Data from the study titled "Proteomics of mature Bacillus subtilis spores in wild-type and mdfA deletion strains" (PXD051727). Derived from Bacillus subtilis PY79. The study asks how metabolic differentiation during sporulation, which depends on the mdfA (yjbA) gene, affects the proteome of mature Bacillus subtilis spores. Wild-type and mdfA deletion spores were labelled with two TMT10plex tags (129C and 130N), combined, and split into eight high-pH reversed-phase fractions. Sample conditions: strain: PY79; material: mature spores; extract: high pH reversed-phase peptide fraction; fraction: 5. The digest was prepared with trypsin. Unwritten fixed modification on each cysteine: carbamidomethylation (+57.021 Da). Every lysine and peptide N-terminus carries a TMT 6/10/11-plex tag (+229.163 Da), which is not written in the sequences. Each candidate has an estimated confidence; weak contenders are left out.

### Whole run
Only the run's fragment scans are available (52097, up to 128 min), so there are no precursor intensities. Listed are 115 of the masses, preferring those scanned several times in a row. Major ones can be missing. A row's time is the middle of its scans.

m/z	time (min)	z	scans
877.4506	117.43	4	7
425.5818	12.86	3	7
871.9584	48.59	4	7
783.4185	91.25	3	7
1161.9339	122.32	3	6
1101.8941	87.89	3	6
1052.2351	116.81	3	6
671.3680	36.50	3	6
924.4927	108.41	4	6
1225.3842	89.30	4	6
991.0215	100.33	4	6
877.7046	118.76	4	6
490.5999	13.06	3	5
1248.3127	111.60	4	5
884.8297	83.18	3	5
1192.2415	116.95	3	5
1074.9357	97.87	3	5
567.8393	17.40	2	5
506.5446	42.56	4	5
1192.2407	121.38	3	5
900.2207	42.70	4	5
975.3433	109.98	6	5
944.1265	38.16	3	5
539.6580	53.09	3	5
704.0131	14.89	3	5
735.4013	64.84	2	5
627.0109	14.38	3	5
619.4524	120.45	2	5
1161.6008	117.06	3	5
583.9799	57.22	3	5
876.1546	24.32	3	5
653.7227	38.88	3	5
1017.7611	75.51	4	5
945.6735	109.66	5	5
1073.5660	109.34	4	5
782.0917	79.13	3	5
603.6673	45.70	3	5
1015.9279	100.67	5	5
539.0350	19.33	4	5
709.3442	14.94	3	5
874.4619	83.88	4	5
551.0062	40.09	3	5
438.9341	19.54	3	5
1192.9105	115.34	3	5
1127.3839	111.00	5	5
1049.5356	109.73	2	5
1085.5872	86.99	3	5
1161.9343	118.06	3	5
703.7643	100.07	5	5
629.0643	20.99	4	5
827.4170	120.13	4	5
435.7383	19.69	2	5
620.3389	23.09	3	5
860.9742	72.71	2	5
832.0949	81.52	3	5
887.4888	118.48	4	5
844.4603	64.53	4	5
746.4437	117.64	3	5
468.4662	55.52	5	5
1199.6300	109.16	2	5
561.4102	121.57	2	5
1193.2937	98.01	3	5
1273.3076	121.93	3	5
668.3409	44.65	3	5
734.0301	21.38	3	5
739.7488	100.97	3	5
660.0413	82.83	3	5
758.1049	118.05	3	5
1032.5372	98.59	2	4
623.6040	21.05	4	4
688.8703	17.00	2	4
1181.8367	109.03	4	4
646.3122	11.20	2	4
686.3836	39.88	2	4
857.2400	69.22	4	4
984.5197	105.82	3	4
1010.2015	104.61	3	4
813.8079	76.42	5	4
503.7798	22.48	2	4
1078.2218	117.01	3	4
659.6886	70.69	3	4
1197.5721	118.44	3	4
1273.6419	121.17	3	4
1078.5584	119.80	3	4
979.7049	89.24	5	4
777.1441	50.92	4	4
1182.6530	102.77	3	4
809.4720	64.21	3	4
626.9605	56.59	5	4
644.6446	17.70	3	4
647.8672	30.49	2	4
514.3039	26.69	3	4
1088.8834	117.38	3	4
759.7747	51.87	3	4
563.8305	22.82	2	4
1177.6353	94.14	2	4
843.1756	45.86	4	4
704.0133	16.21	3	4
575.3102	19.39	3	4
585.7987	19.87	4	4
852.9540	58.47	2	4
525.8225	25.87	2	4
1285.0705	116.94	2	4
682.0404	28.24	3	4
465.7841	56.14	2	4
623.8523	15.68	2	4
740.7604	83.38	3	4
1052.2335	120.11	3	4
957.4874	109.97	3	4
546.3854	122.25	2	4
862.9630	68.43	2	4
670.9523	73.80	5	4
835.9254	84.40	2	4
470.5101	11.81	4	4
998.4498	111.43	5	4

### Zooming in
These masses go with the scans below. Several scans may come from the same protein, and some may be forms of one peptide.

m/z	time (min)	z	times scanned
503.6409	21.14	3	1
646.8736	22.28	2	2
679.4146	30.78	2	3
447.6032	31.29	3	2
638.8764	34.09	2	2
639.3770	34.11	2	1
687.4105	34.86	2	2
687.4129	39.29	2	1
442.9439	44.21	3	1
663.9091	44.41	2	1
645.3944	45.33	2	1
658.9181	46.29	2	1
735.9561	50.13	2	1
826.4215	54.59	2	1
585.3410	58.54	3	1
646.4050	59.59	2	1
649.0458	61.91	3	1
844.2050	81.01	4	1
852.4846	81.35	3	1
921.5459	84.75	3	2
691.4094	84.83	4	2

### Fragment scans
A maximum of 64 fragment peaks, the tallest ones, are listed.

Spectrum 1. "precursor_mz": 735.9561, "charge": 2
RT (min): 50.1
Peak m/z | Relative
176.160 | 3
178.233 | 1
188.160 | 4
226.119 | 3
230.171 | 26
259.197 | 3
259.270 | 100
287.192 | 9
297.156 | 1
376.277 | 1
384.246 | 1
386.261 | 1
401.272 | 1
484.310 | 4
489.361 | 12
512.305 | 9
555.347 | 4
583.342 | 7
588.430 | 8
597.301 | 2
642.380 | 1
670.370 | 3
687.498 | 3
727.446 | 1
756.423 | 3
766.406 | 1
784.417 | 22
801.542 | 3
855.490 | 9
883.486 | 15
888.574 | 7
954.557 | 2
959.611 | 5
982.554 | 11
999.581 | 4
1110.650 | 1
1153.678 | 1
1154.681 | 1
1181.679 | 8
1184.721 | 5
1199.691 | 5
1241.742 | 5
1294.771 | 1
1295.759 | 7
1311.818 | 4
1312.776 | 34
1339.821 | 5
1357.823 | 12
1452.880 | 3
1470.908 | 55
Best match: GPQASNVVKL - almost certain, 99%
Protein: Cold shock protein CspD (cspD, P51777)
Identified fragments:
m/z 489.361: y(2)
m/z 588.430: y(3)
m/z 687.498: y(4)
m/z 801.542: y(5)
m/z 401.272: y(5)++
m/z 888.574: y(6)
m/z 959.611: y(7)
m/z 1184.721: y(9)
m/z 287.192: b(1)
m/z 384.246: b(2)
m/z 512.305: b(3)
m/z 583.342: b(4)
m/z 670.370: b(5)
m/z 784.417: b(6)
m/z 883.486: b(7)
m/z 982.554: b(8)
m/z 1339.821: b(9)
m/z 766.406: b(6)-H2O
m/z 259.197: a(1)
m/z 484.310: a(3)
m/z 555.347: a(4)
m/z 642.380: a(5)
m/z 756.423: a(6)
m/z 855.490: a(7)
m/z 954.557: a(8)
m/z 1311.818: a(9)
m/z 727.446: p-NH3++
m/z 1470.908: p
m/z 297.156: PQA internal
m/z 597.301: PQASNV internal
m/z 230.171: cleaved tag

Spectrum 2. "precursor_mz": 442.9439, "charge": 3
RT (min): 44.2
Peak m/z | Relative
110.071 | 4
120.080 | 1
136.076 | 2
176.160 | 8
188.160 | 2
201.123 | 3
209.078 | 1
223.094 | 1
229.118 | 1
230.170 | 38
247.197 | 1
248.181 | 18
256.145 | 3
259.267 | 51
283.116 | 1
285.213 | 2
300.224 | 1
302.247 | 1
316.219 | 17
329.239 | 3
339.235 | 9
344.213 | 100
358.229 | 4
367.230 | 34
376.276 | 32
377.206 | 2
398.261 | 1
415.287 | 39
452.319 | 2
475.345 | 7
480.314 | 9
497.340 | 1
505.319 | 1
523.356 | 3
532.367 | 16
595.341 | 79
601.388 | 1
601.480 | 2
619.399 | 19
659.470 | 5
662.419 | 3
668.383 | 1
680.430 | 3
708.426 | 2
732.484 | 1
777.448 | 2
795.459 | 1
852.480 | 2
Best match: HLDISGVK - almost certain, 99%
Protein: Spore protein YabP (yabP, P37558)
Identified fragments:
m/z 376.276: y(1)
m/z 475.345: y(2)
m/z 532.367: y(3)
m/z 619.399: y(4)
m/z 732.484: y(5)
m/z 367.230: b(1)
m/z 480.314: b(2)
m/z 595.341: b(3)
m/z 708.426: b(4)
m/z 795.459: b(5)
m/z 852.480: b(6)
m/z 601.388: y(4)-H2O
m/z 358.229: y(5)-NH3++
m/z 777.448: b(5)-H2O
m/z 339.235: a(1)
m/z 452.319: a(2)
m/z 680.430: a(4)
m/z 201.123: IS internal
m/z 229.118: LD internal
m/z 110.071: imm H
m/z 230.170: cleaved tag

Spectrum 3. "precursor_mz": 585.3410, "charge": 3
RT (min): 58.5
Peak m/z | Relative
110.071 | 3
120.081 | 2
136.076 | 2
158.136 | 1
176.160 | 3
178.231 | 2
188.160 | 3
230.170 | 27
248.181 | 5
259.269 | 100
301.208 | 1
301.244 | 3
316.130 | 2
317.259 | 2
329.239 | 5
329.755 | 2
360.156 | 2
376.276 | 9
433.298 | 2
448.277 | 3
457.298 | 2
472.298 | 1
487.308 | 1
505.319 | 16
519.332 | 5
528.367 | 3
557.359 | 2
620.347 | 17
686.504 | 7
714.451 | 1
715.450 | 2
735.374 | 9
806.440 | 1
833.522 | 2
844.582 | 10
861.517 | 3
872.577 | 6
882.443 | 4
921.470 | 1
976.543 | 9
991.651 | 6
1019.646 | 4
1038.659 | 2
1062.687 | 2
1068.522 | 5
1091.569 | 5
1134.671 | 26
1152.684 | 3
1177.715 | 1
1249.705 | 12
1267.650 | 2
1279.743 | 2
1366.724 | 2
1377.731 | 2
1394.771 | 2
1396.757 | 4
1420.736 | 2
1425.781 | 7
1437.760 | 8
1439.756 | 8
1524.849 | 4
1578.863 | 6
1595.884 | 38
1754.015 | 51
Best match: VKWFN(+0.98)N(+0.98)EK - almost certain, 99%
Protein: Cold shock protein CspD (cspD, P51777)
Identified fragments:
m/z 376.276: y(1)
m/z 505.319: y(2)
m/z 620.347: y(3)
m/z 735.374: y(4)
m/z 882.443: y(5)
m/z 1068.522: y(6)
m/z 1425.781: y(7)
m/z 329.239: b(1)
m/z 686.504: b(2)
m/z 872.577: b(3)
m/z 1019.646: b(4)
m/z 1134.671: b(5)
m/z 1249.705: b(6)
m/z 487.308: y(2)-H2O
m/z 301.244: a(1)
m/z 844.582: a(3)
m/z 991.651: a(4)
m/z 1754.015: p
m/z 806.440: KWFN(+0.98) internal
m/z 120.081: imm F
m/z 230.170: cleaved tag

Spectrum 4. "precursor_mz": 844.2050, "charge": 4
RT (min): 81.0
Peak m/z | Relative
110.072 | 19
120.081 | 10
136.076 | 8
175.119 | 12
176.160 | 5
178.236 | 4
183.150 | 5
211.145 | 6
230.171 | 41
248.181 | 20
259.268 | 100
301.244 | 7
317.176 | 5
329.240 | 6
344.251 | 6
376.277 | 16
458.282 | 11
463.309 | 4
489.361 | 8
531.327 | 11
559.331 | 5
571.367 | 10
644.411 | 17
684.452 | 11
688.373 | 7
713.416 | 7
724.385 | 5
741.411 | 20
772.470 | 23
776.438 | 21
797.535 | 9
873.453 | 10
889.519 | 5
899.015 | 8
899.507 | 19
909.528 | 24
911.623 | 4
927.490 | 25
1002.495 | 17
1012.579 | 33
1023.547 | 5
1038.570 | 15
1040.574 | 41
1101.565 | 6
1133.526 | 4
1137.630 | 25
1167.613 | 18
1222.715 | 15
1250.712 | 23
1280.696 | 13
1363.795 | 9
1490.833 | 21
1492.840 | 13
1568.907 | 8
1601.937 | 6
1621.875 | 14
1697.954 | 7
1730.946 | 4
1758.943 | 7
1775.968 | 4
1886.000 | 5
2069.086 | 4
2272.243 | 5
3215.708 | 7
Best match: SLEEGQEVSFEIVEGNRGPQASNVVKL - highly likely, 90%
Protein: Cold shock protein CspD (cspD, P51777)
Identified fragments:
m/z 489.361: y(2)
m/z 344.251: y(4)++
m/z 1568.907: y(13)
m/z 1697.954: y(14)
m/z 899.015: y(15)++
m/z 559.331: b(3)
m/z 688.373: b(4)
m/z 873.453: b(6)
m/z 1002.495: b(7)
m/z 1101.565: b(8)
m/z 1621.875: b(26)++
m/z 120.081: imm F
m/z 230.171: cleaved tag

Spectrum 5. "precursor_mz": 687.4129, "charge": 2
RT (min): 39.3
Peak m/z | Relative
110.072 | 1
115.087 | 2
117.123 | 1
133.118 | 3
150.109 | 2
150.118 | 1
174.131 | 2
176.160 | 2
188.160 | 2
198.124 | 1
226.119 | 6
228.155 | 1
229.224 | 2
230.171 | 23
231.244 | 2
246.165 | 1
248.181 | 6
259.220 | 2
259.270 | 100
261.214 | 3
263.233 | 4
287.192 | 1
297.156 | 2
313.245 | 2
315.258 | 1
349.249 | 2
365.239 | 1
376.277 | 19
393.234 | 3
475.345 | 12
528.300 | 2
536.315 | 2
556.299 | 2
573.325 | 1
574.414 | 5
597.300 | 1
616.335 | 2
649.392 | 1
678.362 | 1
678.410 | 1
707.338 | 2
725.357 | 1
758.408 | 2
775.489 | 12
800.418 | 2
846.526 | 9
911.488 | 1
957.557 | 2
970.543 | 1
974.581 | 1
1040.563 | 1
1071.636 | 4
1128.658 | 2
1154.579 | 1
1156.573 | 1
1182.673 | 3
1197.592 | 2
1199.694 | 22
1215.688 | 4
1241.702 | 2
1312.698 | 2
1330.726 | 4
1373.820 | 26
Best match: GP(+15.99)QASNVVK - more likely than not, 75%
Protein: Cold shock protein CspD (cspD, P51777), if the peptide is right
Identified fragments:
m/z 376.277: y(1)
m/z 475.345: y(2)
m/z 574.414: y(3)
m/z 775.489: y(5)
m/z 846.526: y(6)
m/z 974.581: y(7)
m/z 287.192: b(1)
m/z 528.300: b(3)
m/z 800.418: b(6)
m/z 957.557: y(7)-NH3
m/z 678.410: p-H2O++
m/z 1373.820: p
m/z 230.171: cleaved tag

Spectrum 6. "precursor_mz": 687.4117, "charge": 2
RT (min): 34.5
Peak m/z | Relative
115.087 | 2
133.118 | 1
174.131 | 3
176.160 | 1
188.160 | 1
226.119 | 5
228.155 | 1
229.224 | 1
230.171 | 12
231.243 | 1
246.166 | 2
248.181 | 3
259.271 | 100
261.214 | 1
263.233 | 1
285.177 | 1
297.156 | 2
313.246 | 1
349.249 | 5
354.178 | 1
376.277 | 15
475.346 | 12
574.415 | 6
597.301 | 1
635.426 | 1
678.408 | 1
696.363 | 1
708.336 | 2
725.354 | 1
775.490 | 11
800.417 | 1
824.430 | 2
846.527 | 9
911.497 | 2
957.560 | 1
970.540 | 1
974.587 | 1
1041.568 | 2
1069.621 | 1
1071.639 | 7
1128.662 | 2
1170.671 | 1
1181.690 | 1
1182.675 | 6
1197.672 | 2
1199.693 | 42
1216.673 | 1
Best match: GP(+15.99)QASNVVK - about even, 60%
Protein: Cold shock protein CspD (cspD, P51777), if the peptide is right
Identified fragments:
m/z 376.277: y(1)
m/z 475.346: y(2)
m/z 574.415: y(3)
m/z 775.490: y(5)
m/z 846.527: y(6)
m/z 974.587: y(7)
m/z 800.417: b(6)
m/z 957.560: y(7)-NH3
m/z 1069.621: y(8)-H2O
m/z 678.408: p-H2O++
m/z 230.171: cleaved tag

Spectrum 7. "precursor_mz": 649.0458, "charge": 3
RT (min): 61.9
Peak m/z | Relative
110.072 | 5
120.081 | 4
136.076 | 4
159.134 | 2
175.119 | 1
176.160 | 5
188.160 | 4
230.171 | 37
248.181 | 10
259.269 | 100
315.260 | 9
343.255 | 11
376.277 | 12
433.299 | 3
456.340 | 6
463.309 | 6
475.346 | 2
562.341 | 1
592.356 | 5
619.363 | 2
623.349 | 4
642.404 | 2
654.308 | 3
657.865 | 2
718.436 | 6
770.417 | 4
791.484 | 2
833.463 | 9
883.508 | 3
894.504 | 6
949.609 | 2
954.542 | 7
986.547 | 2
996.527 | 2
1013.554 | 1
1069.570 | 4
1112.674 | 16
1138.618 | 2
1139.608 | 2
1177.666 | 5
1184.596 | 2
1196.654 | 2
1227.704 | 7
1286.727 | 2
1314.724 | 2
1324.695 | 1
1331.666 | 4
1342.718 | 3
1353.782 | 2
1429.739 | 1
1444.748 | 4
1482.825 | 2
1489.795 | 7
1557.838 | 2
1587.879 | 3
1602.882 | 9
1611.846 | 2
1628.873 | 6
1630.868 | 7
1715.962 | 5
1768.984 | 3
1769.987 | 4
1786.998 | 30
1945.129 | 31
Best match: IIFDDYKESK - almost certain, 99%
Protein: Immunity protein WapI (wapI, Q07836)
Identified fragments:
m/z 376.277: y(1)
m/z 463.309: y(2)
m/z 592.356: y(3)
m/z 949.609: y(4)
m/z 1112.674: y(5)
m/z 1227.704: y(6)
m/z 1342.718: y(7)
m/z 1489.795: y(8)
m/z 1602.882: y(9)
m/z 343.255: b(1)
m/z 456.340: b(2)
m/z 718.436: b(4)
m/z 833.463: b(5)
m/z 996.527: b(6)
m/z 1353.782: b(7)
m/z 1482.825: b(8)
m/z 315.260: a(1)
m/z 1945.129: p
m/z 120.081: imm F
m/z 136.076: imm Y
m/z 230.171: cleaved tag

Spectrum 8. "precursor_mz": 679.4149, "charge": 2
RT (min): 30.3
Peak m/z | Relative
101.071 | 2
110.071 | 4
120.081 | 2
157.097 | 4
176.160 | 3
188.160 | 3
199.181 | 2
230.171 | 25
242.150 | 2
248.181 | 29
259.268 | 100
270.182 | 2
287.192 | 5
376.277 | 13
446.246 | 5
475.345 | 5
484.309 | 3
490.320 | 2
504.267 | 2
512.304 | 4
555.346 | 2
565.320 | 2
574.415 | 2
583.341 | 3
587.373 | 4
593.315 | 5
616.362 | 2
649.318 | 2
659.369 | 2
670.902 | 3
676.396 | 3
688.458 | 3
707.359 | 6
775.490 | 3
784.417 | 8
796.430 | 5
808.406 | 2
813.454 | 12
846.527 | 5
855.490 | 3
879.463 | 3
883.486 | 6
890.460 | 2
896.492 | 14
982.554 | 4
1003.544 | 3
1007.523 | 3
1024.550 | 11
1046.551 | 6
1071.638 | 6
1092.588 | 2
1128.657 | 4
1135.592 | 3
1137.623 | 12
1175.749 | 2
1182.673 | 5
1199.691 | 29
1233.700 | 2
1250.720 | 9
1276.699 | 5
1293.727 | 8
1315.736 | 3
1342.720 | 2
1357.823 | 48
Compared with scan 1, the neutral mass is about 113.08 Da lighter. Recurring here: scan 1's b(1), b(3), b(4), b(6), b(7) and b(8). Shifted by that mass: that scan's y(2) to 376.277 (y(1) here), y(3) to 475.345 (y(2) here), y(4) to 574.415 (y(3) here), y(5) to 688.458 (y(4) here), y(6) to 775.490 (y(5) here).
Best match: GPQASNVVK - almost certain, 99%
Protein: Cold shock protein CspD (cspD, P51777)
Identified fragments:
m/z 376.277: y(1)
m/z 475.345: y(2)
m/z 574.415: y(3)
m/z 688.458: y(4)
m/z 775.490: y(5)
m/z 846.527: y(6)
m/z 1071.638: y(8)
m/z 287.192: b(1)
m/z 512.304: b(3)
m/z 583.341: b(4)
m/z 784.417: b(6)
m/z 883.486: b(7)
m/z 982.554: b(8)
m/z 484.309: a(3)
m/z 555.346: a(4)
m/z 855.490: a(7)
m/z 670.902: p-NH3++
m/z 1357.823: p
m/z 101.071: imm Q
m/z 230.171: cleaved tag

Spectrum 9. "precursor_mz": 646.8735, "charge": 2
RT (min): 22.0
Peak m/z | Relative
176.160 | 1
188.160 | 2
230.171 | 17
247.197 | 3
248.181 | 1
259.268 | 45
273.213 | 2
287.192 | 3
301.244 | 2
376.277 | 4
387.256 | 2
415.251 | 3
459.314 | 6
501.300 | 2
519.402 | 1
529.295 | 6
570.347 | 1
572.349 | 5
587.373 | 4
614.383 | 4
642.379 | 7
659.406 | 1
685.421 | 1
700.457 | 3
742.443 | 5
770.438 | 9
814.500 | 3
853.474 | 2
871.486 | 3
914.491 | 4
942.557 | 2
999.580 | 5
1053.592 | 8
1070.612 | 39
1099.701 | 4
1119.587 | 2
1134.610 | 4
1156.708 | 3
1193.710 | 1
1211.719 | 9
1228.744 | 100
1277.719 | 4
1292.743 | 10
Best match: GQNLQM(+15.99)K - highly likely, 90%
Protein: Spore protein YabP (yabP, P37558)
Identified fragments:
m/z 376.277: y(1)
m/z 287.192: b(1)
m/z 415.251: b(2)
m/z 529.295: b(3)
m/z 642.379: b(4)
m/z 770.438: b(5)
m/z 459.314: y(2)-CH4SO
m/z 587.373: y(3)-CH4SO
m/z 700.457: y(4)-CH4SO
m/z 814.500: y(5)-CH4SO
m/z 942.557: y(6)-CH4SO
m/z 853.474: b(6)-CH4SO
m/z 387.256: a(2)
m/z 501.300: a(3)
m/z 614.383: a(4)
m/z 742.443: a(5)
m/z 1292.743: p
m/z 230.171: cleaved tag

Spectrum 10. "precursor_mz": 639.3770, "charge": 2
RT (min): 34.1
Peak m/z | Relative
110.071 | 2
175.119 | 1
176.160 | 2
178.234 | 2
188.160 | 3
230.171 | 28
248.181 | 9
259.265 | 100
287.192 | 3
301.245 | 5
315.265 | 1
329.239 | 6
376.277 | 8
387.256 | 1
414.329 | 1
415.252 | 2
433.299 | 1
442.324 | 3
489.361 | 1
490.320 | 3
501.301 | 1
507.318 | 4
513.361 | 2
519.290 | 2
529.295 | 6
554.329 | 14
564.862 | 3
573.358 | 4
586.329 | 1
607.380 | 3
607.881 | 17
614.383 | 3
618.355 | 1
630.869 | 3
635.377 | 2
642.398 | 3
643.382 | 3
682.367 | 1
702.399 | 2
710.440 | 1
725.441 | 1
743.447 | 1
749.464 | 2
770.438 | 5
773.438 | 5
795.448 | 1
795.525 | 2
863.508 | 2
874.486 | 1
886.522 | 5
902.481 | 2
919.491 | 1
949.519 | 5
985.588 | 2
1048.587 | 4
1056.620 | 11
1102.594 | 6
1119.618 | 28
Best match: GQNLQMK at M+1 - more likely than not, 80%
Protein: Spore protein YabP (yabP, P37558), if the peptide is right
Identified fragments:
m/z 376.277: y(1)
m/z 507.318: y(2)
m/z 635.377: y(3)
m/z 287.192: b(1)
m/z 415.252: b(2)
m/z 529.295: b(3)
m/z 770.438: b(5)
m/z 618.355: y(3)-NH3
m/z 387.256: a(2)
m/z 501.301: a(3)
m/z 230.171: cleaved tag

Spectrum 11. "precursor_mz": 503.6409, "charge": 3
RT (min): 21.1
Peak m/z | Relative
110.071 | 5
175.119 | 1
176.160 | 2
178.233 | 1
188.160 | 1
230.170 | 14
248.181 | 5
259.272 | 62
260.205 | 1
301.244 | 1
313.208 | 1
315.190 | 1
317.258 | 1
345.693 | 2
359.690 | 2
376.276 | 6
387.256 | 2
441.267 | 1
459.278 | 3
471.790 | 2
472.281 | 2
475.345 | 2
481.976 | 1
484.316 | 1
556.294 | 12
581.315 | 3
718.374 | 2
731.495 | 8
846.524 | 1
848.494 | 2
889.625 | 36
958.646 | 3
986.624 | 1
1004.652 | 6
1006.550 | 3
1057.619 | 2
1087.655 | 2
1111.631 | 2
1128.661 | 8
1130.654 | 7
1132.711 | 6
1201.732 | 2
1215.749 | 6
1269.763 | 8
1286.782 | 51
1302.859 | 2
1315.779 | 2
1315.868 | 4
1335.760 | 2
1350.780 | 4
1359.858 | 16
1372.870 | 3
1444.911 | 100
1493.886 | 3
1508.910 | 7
Best match: M(+15.99)QN(+0.98)GKVK - more likely than not, 80%
Protein: Cold shock protein CspD (cspD, P51777), if the peptide is right
Identified fragments:
m/z 376.276: y(1)
m/z 475.345: y(2)
m/z 889.625: y(4)
m/z 1004.652: y(5)
m/z 1132.711: y(6)
m/z 441.267: b(2)-CH4SO
m/z 556.294: b(3)-CH4SO
m/z 1508.910: p
m/z 230.170: cleaved tag

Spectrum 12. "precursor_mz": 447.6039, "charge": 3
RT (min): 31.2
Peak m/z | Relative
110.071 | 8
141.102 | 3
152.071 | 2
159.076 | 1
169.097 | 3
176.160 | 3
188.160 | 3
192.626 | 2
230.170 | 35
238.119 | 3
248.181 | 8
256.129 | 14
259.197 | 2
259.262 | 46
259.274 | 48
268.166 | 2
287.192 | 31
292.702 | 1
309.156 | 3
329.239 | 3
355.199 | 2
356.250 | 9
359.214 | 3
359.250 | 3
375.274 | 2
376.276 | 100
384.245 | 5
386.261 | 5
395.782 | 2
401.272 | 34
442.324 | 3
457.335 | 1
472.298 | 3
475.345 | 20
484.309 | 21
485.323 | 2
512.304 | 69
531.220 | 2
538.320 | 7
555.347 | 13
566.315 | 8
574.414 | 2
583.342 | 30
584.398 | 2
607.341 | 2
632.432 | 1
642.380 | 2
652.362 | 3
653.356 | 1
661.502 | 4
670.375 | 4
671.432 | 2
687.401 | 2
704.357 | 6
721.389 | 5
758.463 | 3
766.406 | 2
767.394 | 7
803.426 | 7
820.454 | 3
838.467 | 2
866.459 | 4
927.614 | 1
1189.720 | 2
Compared with scan 8, the neutral mass is about 17.03 Da lighter. Shared peaks include scan 8's b(1), b(3), b(4), y(1), y(2) and y(3). Moved by the same mass: scan 8's b(6) to 767.394, b(7) to 866.459, y(4) to 671.432, y(5) to 758.463.
Best match: GPQASN(-17.03)VVK - more likely than not, 75%
Protein: Cold shock protein CspD (cspD, P51777), if the peptide is right
Identified fragments:
m/z 376.276: y(1)
m/z 475.345: y(2)
m/z 574.414: y(3)
m/z 671.432: y(4)
m/z 758.463: y(5)
m/z 287.192: b(1)
m/z 384.245: b(2)
m/z 512.304: b(3)
m/z 583.342: b(4)
m/z 670.375: b(5)
m/z 767.394: b(6)
m/z 866.459: b(7)
m/z 359.250: y(1)-NH3
m/z 457.335: y(2)-H2O
m/z 566.315: b(4)-NH3
m/z 652.362: b(5)-H2O
m/z 259.197: a(1)
m/z 356.250: a(2)
m/z 484.309: a(3)
m/z 555.347: a(4)
m/z 642.380: a(5)
m/z 838.467: a(7)
m/z 159.076: AS internal
m/z 230.170: cleaved tag

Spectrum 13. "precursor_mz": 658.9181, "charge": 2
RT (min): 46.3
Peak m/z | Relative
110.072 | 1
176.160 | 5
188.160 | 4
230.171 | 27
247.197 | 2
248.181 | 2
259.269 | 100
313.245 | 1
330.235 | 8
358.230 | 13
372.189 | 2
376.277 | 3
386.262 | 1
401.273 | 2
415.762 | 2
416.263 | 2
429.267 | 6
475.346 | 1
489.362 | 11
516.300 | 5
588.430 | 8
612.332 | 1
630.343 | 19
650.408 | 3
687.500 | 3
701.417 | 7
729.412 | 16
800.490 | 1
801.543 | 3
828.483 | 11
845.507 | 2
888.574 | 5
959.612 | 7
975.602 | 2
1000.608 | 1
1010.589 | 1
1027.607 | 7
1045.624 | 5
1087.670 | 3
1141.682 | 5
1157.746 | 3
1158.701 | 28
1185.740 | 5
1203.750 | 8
Against scan 1, the neutral mass is about 154.08 Da lighter. The peaks in common include that scan's y(2), y(3), y(4), y(5), y(5)++, y(6) and y(7). Shifted by that mass: scan 1's b(3) to 358.230 (b(1) here), b(4) to 429.267 (b(2) here), b(5) to 516.300 (b(3) here), b(6) to 630.343 (b(4) here), b(7) to 729.412 (b(5) here).
Best match: QASNVVKL - almost certain, 99%
Protein: Cold shock protein CspD (cspD, P51777)
Identified fragments:
m/z 489.362: y(2)
m/z 588.430: y(3)
m/z 687.500: y(4)
m/z 801.543: y(5)
m/z 401.273: y(5)++
m/z 888.574: y(6)
m/z 959.612: y(7)
m/z 358.230: b(1)
m/z 429.267: b(2)
m/z 516.300: b(3)
m/z 630.343: b(4)
m/z 729.412: b(5)
m/z 828.483: b(6)
m/z 1185.740: b(7)
m/z 612.332: b(4)-H2O
m/z 330.235: a(1)
m/z 701.417: a(5)
m/z 800.490: a(6)
m/z 1157.746: a(7)
m/z 650.408: p-NH3++
m/z 372.189: ASNV internal
m/z 230.171: cleaved tag

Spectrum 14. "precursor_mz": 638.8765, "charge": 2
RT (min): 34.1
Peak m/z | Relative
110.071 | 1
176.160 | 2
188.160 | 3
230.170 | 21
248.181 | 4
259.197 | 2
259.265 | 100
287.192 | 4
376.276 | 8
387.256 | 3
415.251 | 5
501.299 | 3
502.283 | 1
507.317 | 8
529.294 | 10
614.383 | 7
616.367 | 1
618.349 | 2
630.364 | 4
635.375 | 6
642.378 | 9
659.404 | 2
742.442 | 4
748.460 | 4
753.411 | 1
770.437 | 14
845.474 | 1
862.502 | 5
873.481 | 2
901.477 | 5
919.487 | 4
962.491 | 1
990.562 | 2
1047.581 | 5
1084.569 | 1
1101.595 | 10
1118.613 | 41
Relative to scan 9, this peptide measures about 15.99 Da lighter. The peaks in common include scan 9's b(1), b(2), b(3), b(4), b(5) and y(1).
Best match: GQNLQMK - almost certain, 99%
Protein: Spore protein YabP (yabP, P37558)
Identified fragments:
m/z 376.276: y(1)
m/z 507.317: y(2)
m/z 635.375: y(3)
m/z 748.460: y(4)
m/z 862.502: y(5)
m/z 990.562: y(6)
m/z 287.192: b(1)
m/z 415.251: b(2)
m/z 529.294: b(3)
m/z 642.378: b(4)
m/z 770.437: b(5)
m/z 901.477: b(6)
m/z 618.349: y(3)-NH3
m/z 845.474: y(5)-NH3
m/z 753.411: b(5)-NH3
m/z 259.197: a(1)
m/z 387.256: a(2)
m/z 501.299: a(3)
m/z 614.383: a(4)
m/z 742.442: a(5)
m/z 873.481: a(6)
m/z 630.364: p-NH3++
m/z 230.170: cleaved tag

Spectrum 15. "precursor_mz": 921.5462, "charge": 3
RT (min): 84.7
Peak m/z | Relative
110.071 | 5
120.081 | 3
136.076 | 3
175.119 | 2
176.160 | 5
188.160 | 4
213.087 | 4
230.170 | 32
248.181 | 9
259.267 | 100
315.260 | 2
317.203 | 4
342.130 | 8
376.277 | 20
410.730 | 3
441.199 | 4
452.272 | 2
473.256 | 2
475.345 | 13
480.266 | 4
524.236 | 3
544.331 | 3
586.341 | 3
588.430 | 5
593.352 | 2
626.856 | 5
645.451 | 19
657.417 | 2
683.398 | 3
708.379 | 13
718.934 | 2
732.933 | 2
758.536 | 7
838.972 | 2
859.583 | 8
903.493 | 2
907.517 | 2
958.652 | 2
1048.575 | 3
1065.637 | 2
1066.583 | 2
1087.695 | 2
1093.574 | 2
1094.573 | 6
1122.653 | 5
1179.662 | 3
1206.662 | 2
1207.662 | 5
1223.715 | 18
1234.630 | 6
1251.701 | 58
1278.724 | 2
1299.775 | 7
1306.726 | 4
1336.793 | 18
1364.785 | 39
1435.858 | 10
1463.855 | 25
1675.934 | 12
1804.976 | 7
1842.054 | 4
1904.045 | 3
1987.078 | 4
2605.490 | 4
Best match: SYIDKGELVPDEVTIGIVK - almost certain, 99%
Protein: Adenylate kinase (adk, P16304)
Identified fragments:
m/z 376.277: y(1)
m/z 475.345: y(2)
m/z 588.430: y(3)
m/z 645.451: y(4)
m/z 758.536: y(5)
m/z 859.583: y(6)
m/z 958.652: y(7)
m/z 1087.695: y(8)
m/z 1299.775: y(10)
m/z 1223.715: y(18)++
m/z 317.203: b(1)
m/z 480.266: b(2)
m/z 593.352: b(3)
m/z 708.379: b(4)
m/z 1065.637: b(5)
m/z 1122.653: b(6)
m/z 1251.701: b(7)
m/z 1364.785: b(8)
m/z 1463.855: b(9)
m/z 1675.934: b(11)
m/z 1804.976: b(12)
m/z 1904.045: b(13)
m/z 1987.078: b(14)-H2O
m/z 452.272: a(2)
m/z 1336.793: a(8)
m/z 1435.858: a(9)
m/z 213.087: PD internal
m/z 342.130: PDE internal
m/z 441.199: VPDE internal
m/z 544.331: KGE internal
m/z 657.417: KGEL internal
m/z 136.076: imm Y
m/z 230.170: cleaved tag

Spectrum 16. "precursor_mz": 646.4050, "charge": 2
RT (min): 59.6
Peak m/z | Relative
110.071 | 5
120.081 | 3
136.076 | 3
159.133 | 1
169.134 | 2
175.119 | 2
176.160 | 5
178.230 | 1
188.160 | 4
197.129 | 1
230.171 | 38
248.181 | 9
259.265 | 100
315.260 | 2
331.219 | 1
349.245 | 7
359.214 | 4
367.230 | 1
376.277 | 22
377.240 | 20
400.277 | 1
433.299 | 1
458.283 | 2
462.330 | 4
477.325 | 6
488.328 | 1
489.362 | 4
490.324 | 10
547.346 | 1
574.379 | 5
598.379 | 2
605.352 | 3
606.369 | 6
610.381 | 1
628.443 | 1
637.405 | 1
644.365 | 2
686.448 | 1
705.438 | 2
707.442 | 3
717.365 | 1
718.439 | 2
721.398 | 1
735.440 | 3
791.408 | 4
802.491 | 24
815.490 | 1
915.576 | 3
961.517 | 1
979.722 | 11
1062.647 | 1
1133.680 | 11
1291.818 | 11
Best match: FIPVETK - almost certain, 99%
Protein: HTH-type transcriptional repressor GbsR (gbsR, P71015)
Identified fragments:
m/z 376.277: y(1)
m/z 477.325: y(2)
m/z 606.369: y(3)
m/z 705.438: y(4)
m/z 802.491: y(5)
m/z 915.576: y(6)
m/z 377.240: b(1)
m/z 490.324: b(2)
m/z 686.448: b(4)
m/z 815.490: b(5)
m/z 349.245: a(1)
m/z 462.330: a(2)
m/z 637.405: p-H2O++
m/z 120.081: imm F
m/z 230.171: cleaved tag

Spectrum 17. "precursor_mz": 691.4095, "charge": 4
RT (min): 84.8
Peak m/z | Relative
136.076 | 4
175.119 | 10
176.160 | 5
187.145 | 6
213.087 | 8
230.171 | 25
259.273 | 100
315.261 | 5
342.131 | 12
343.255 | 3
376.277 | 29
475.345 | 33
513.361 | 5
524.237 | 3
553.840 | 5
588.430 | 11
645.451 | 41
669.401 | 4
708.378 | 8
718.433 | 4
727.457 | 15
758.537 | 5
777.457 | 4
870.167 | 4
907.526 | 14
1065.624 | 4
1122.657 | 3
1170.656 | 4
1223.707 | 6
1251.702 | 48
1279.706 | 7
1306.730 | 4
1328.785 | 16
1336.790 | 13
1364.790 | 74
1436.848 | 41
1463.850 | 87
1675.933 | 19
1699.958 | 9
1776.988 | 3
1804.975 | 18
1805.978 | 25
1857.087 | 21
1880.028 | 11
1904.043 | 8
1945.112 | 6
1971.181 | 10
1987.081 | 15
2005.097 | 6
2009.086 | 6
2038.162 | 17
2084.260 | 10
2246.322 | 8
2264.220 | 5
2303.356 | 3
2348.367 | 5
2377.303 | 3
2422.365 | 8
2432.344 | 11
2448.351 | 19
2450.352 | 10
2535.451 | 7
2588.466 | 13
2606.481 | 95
The same neutral mass as scan 15, in a different charge state and at about the same time. Recurring here: that scan's b(12), b(13), y(1), y(2), y(3), y(4), y(5) and y(18)++.
Best match: SYIDKGELVPDEVTIGIVK - almost certain, 99%
Protein: Adenylate kinase (adk, P16304)
Identified fragments:
m/z 376.277: y(1)
m/z 475.345: y(2)
m/z 588.430: y(3)
m/z 645.451: y(4)
m/z 758.537: y(5)
m/z 1223.707: y(18)++
m/z 708.378: b(4)
m/z 1122.657: b(6)
m/z 1251.702: b(7)
m/z 1364.790: b(8)
m/z 1463.850: b(9)
m/z 1675.933: b(11)
m/z 1804.975: b(12)
m/z 1904.043: b(13)
m/z 2005.097: b(14)
m/z 1987.081: b(14)-H2O
m/z 1336.790: a(8)
m/z 1776.988: a(12)
m/z 213.087: PD internal
m/z 342.131: PDE internal
m/z 136.076: imm Y
m/z 230.171: cleaved tag
m/z 1805.978: b(12) isotope

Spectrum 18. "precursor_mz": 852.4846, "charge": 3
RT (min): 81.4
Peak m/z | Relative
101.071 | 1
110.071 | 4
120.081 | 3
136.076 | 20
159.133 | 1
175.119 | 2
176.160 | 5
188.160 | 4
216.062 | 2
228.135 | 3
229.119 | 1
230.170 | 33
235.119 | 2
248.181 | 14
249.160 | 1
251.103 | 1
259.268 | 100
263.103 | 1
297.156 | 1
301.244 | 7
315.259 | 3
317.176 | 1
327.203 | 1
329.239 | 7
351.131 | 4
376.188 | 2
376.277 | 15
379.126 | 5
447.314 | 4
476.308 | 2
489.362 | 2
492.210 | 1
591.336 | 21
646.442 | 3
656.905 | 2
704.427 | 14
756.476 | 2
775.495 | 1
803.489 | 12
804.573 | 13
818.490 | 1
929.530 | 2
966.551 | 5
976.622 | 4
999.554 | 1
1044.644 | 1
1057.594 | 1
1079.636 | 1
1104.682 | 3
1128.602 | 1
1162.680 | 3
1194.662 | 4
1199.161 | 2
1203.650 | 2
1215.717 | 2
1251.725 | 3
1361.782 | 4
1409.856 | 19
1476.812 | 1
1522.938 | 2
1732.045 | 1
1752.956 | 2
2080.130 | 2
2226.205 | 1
Best match: VFDLVYLDEQQGDKAK - almost certain, 99%
Protein: Spore protein YabP (yabP, P37558)
Identified fragments:
m/z 376.277: y(1)
m/z 447.314: y(2)
m/z 804.573: y(3)
m/z 976.622: y(5)
m/z 1104.682: y(6)
m/z 1361.782: y(8)
m/z 1476.812: y(9)
m/z 1752.956: y(11)
m/z 2080.130: y(14)
m/z 329.239: b(1)
m/z 476.308: b(2)
m/z 591.336: b(3)
m/z 803.489: b(5)
m/z 966.551: b(6)
m/z 1079.636: b(7)
m/z 1194.662: b(8)
m/z 1215.717: y(7)-NH3
m/z 301.244: a(1)
m/z 775.495: a(5)
m/z 376.188: FDL internal
m/z 101.071: imm Q
m/z 120.081: imm F
m/z 136.076: imm Y
m/z 230.170: cleaved tag

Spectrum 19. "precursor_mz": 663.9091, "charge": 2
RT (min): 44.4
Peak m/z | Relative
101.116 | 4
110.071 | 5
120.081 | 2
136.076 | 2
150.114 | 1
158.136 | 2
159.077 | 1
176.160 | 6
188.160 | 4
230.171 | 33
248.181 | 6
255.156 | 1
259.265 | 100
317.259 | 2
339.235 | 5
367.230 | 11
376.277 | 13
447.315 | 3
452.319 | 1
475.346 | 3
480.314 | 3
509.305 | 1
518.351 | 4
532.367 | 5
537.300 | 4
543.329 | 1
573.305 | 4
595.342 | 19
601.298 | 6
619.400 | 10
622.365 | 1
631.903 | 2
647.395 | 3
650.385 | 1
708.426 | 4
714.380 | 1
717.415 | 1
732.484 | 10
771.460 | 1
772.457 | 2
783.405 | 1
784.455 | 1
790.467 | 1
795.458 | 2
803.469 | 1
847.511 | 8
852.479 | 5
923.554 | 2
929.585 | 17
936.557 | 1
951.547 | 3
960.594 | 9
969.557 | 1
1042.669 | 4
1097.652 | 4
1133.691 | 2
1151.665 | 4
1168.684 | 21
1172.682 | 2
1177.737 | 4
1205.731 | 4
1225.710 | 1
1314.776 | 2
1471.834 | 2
Same neutral mass as scan 2, at another charge and at about the same time. Shared peaks include that scan's b(4), b(5), b(6), y(1), y(2), y(3), y(4) and y(5).
Best match: HLDISGVK - almost certain, 99%
Protein: Spore protein YabP (yabP, P37558)
Identified fragments:
m/z 376.277: y(1)
m/z 475.346: y(2)
m/z 532.367: y(3)
m/z 619.400: y(4)
m/z 732.484: y(5)
m/z 847.511: y(6)
m/z 960.594: y(7)
m/z 367.230: b(1)
m/z 480.314: b(2)
m/z 595.342: b(3)
m/z 708.426: b(4)
m/z 795.458: b(5)
m/z 852.479: b(6)
m/z 951.547: b(7)
m/z 339.235: a(1)
m/z 452.319: a(2)
m/z 923.554: a(7)
m/z 110.071: imm H
m/z 230.171: cleaved tag

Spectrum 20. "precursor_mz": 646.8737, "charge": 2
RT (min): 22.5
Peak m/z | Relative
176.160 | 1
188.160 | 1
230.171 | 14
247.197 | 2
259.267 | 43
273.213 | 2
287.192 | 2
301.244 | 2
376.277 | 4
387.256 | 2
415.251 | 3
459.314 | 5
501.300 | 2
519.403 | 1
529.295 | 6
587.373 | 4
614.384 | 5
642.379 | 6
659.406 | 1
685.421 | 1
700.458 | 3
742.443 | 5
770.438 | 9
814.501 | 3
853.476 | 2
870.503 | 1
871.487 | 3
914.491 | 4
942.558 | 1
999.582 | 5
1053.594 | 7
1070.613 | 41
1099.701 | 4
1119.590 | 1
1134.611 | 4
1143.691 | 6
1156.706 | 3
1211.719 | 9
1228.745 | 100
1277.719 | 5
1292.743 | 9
The same precursor as scan 9. Recurring here: that scan's b(1), b(2), b(3), b(4), b(5) and y(1).
Best match: GQNLQM(+15.99)K - highly likely, 90%
Protein: Spore protein YabP (yabP, P37558)
Identified fragments:
m/z 376.277: y(1)
m/z 287.192: b(1)
m/z 415.251: b(2)
m/z 529.295: b(3)
m/z 642.379: b(4)
m/z 770.438: b(5)
m/z 459.314: y(2)-CH4SO
m/z 587.373: y(3)-CH4SO
m/z 700.458: y(4)-CH4SO
m/z 814.501: y(5)-CH4SO
m/z 942.558: y(6)-CH4SO
m/z 853.476: b(6)-CH4SO
m/z 387.256: a(2)
m/z 501.300: a(3)
m/z 614.384: a(4)
m/z 742.443: a(5)
m/z 1292.743: p
m/z 230.171: cleaved tag

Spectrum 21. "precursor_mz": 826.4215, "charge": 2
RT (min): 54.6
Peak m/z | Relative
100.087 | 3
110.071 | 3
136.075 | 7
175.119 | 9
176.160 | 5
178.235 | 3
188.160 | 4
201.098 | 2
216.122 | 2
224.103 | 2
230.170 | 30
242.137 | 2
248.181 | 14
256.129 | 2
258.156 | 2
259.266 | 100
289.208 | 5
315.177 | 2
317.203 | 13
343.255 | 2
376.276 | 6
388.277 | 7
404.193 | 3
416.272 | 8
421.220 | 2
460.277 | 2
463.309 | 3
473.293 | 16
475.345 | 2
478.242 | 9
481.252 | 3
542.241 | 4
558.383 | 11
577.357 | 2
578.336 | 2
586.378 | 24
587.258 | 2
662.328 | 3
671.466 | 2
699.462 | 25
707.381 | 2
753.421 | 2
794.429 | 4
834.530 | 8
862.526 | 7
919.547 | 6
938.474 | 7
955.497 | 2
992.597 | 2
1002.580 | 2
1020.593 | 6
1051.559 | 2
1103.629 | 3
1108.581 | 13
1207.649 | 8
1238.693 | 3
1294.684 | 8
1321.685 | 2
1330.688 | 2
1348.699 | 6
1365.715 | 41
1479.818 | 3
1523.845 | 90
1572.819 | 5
Best match: SVGILYGTM(+15.99)YM(+15.99)R - almost certain, 99%
Protein: HTH-type transcriptional repressor GbsR (gbsR, P71015)
Identified fragments:
m/z 175.119: y(1)
m/z 317.203: b(1)
m/z 416.272: b(2)
m/z 473.293: b(3)
m/z 586.378: b(4)
m/z 699.462: b(5)
m/z 862.526: b(6)
m/z 919.547: b(7)
m/z 1020.593: b(8)
m/z 1330.688: b(10)
m/z 258.156: y(2)-CH4SO
m/z 421.220: y(3)-CH4SO
m/z 1002.580: b(8)-H2O
m/z 1103.629: b(9)-CH4SO
m/z 289.208: a(1)
m/z 388.277: a(2)
m/z 558.383: a(4)
m/z 671.466: a(5)
m/z 834.530: a(6)
m/z 992.597: a(8)
m/z 794.429: p-CH4SO++
m/z 136.075: imm Y
m/z 230.170: cleaved tag

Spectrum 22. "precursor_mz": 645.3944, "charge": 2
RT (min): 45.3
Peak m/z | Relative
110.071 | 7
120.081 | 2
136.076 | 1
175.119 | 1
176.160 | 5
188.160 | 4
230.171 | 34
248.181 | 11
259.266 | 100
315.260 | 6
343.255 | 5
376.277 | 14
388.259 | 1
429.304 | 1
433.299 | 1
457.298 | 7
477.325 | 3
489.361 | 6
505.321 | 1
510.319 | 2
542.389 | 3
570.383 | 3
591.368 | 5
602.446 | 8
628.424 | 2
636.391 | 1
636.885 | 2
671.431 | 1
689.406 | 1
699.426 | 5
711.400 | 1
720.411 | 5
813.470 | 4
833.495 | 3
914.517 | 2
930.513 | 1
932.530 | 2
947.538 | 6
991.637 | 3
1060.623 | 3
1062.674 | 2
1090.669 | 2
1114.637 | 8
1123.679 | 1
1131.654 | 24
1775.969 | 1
Best match: LNLENTK - almost certain, 99%
Protein: Immunity protein WapI (wapI, Q07836)
Identified fragments:
m/z 376.277: y(1)
m/z 477.325: y(2)
m/z 591.368: y(3)
m/z 720.411: y(4)
m/z 833.495: y(5)
m/z 947.538: y(6)
m/z 343.255: b(1)
m/z 457.298: b(2)
m/z 570.383: b(3)
m/z 699.426: b(4)
m/z 813.470: b(5)
m/z 914.517: b(6)
m/z 930.513: y(6)-NH3
m/z 315.260: a(1)
m/z 429.304: a(2)
m/z 542.389: a(3)
m/z 671.431: a(4)
m/z 636.391: p-H2O++
m/z 636.885: p-NH3++
m/z 230.171: cleaved tag

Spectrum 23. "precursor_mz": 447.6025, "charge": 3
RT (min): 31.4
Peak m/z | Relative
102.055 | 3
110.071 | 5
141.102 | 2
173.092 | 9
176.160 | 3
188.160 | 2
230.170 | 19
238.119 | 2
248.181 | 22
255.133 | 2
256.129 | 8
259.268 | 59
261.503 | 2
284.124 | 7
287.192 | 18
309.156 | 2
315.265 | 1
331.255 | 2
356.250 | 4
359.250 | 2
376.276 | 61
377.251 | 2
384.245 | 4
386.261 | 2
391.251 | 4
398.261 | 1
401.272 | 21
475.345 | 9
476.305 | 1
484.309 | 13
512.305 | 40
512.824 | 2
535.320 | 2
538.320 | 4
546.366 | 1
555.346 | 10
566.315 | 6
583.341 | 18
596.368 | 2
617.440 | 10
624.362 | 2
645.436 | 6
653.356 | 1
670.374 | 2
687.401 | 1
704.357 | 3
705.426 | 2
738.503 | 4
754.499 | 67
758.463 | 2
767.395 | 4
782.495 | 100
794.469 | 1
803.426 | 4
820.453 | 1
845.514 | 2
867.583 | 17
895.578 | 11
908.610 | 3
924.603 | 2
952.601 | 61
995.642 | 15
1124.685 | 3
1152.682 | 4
Against scan 8, this peptide measures about 17.03 Da lighter. Recurring here: that scan's b(1), b(3), b(4), y(1) and y(2). Moved by the same mass: scan 8's b(6) to 767.395, y(5) to 758.463.
Best match: GPQASN(-17.03)VVK - more likely than not, 75%
Protein: Cold shock protein CspD (cspD, P51777), if the peptide is right
Identified fragments:
m/z 376.276: y(1)
m/z 475.345: y(2)
m/z 758.463: y(5)
m/z 287.192: b(1)
m/z 384.245: b(2)
m/z 512.305: b(3)
m/z 583.341: b(4)
m/z 670.374: b(5)
m/z 767.395: b(6)
m/z 359.250: y(1)-NH3
m/z 566.315: b(4)-NH3
m/z 356.250: a(2)
m/z 484.309: a(3)
m/z 555.346: a(4)
m/z 284.124: SN(-17.03)V internal
m/z 230.170: cleaved tag

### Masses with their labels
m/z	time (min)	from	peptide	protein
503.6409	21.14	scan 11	M(+15.99)QN(+0.98)GKVK (uncertain)	cspD, if the peptide is right
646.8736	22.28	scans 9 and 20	GQNLQM(+15.99)K	yabP
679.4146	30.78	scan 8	GPQASNVVK	cspD
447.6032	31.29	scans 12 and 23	GPQASN(-17.03)VVK (uncertain)	cspD, if the peptide is right
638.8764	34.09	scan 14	GQNLQMK	yabP
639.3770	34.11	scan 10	GQNLQMK at M+1 (uncertain)	yabP, if the peptide is right
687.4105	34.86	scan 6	GP(+15.99)QASNVVK (uncertain)	cspD, if the peptide is right
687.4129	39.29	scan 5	GP(+15.99)QASNVVK (uncertain)	cspD, if the peptide is right
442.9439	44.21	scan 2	HLDISGVK	yabP
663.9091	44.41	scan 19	HLDISGVK	yabP
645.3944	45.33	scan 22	LNLENTK	wapI
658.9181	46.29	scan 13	QASNVVKL	cspD
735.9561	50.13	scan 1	GPQASNVVKL	cspD
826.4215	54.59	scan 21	SVGILYGTM(+15.99)YM(+15.99)R	gbsR
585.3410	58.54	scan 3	VKWFN(+0.98)N(+0.98)EK	cspD
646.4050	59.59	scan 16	FIPVETK	gbsR
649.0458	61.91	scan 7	IIFDDYKESK	wapI
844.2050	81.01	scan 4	SLEEGQEVSFEIVEGNRGPQASNVVKL	cspD
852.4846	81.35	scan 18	VFDLVYLDEQQGDKAK	yabP
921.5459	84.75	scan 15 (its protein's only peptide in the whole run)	SYIDKGELVPDEVTIGIVK	adk (rests on one peptide)
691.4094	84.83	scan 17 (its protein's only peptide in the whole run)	SYIDKGELVPDEVTIGIVK	adk (rests on one peptide)

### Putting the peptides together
- Scans 1, 3, 4, 8 and 13: 5 peptides of Cold shock protein CspD (cspD, P51777). These scans cover residues 6-13 and 40-66 of its 66 residues. Scans 5, 6, 11, 12 and 23 may belong here too.
- Scans 2, 9, 14, 18, 19 and 20: 3 peptides of Spore protein YabP (yabP, P37558). These scans cover residues 26-33, 56-62 and 77-92 of its 100 residues. Scan 10 may belong here too.
- Scans 7 and 22: 2 peptides of Immunity protein WapI (wapI, Q07836). These scans cover residues 97-106 and 130-136 of its 142 residues.
- Scans 16 and 21: 2 peptides of HTH-type transcriptional repressor GbsR (gbsR, P71015). These scans cover residues 33-44 and 174-180 of its 180 residues.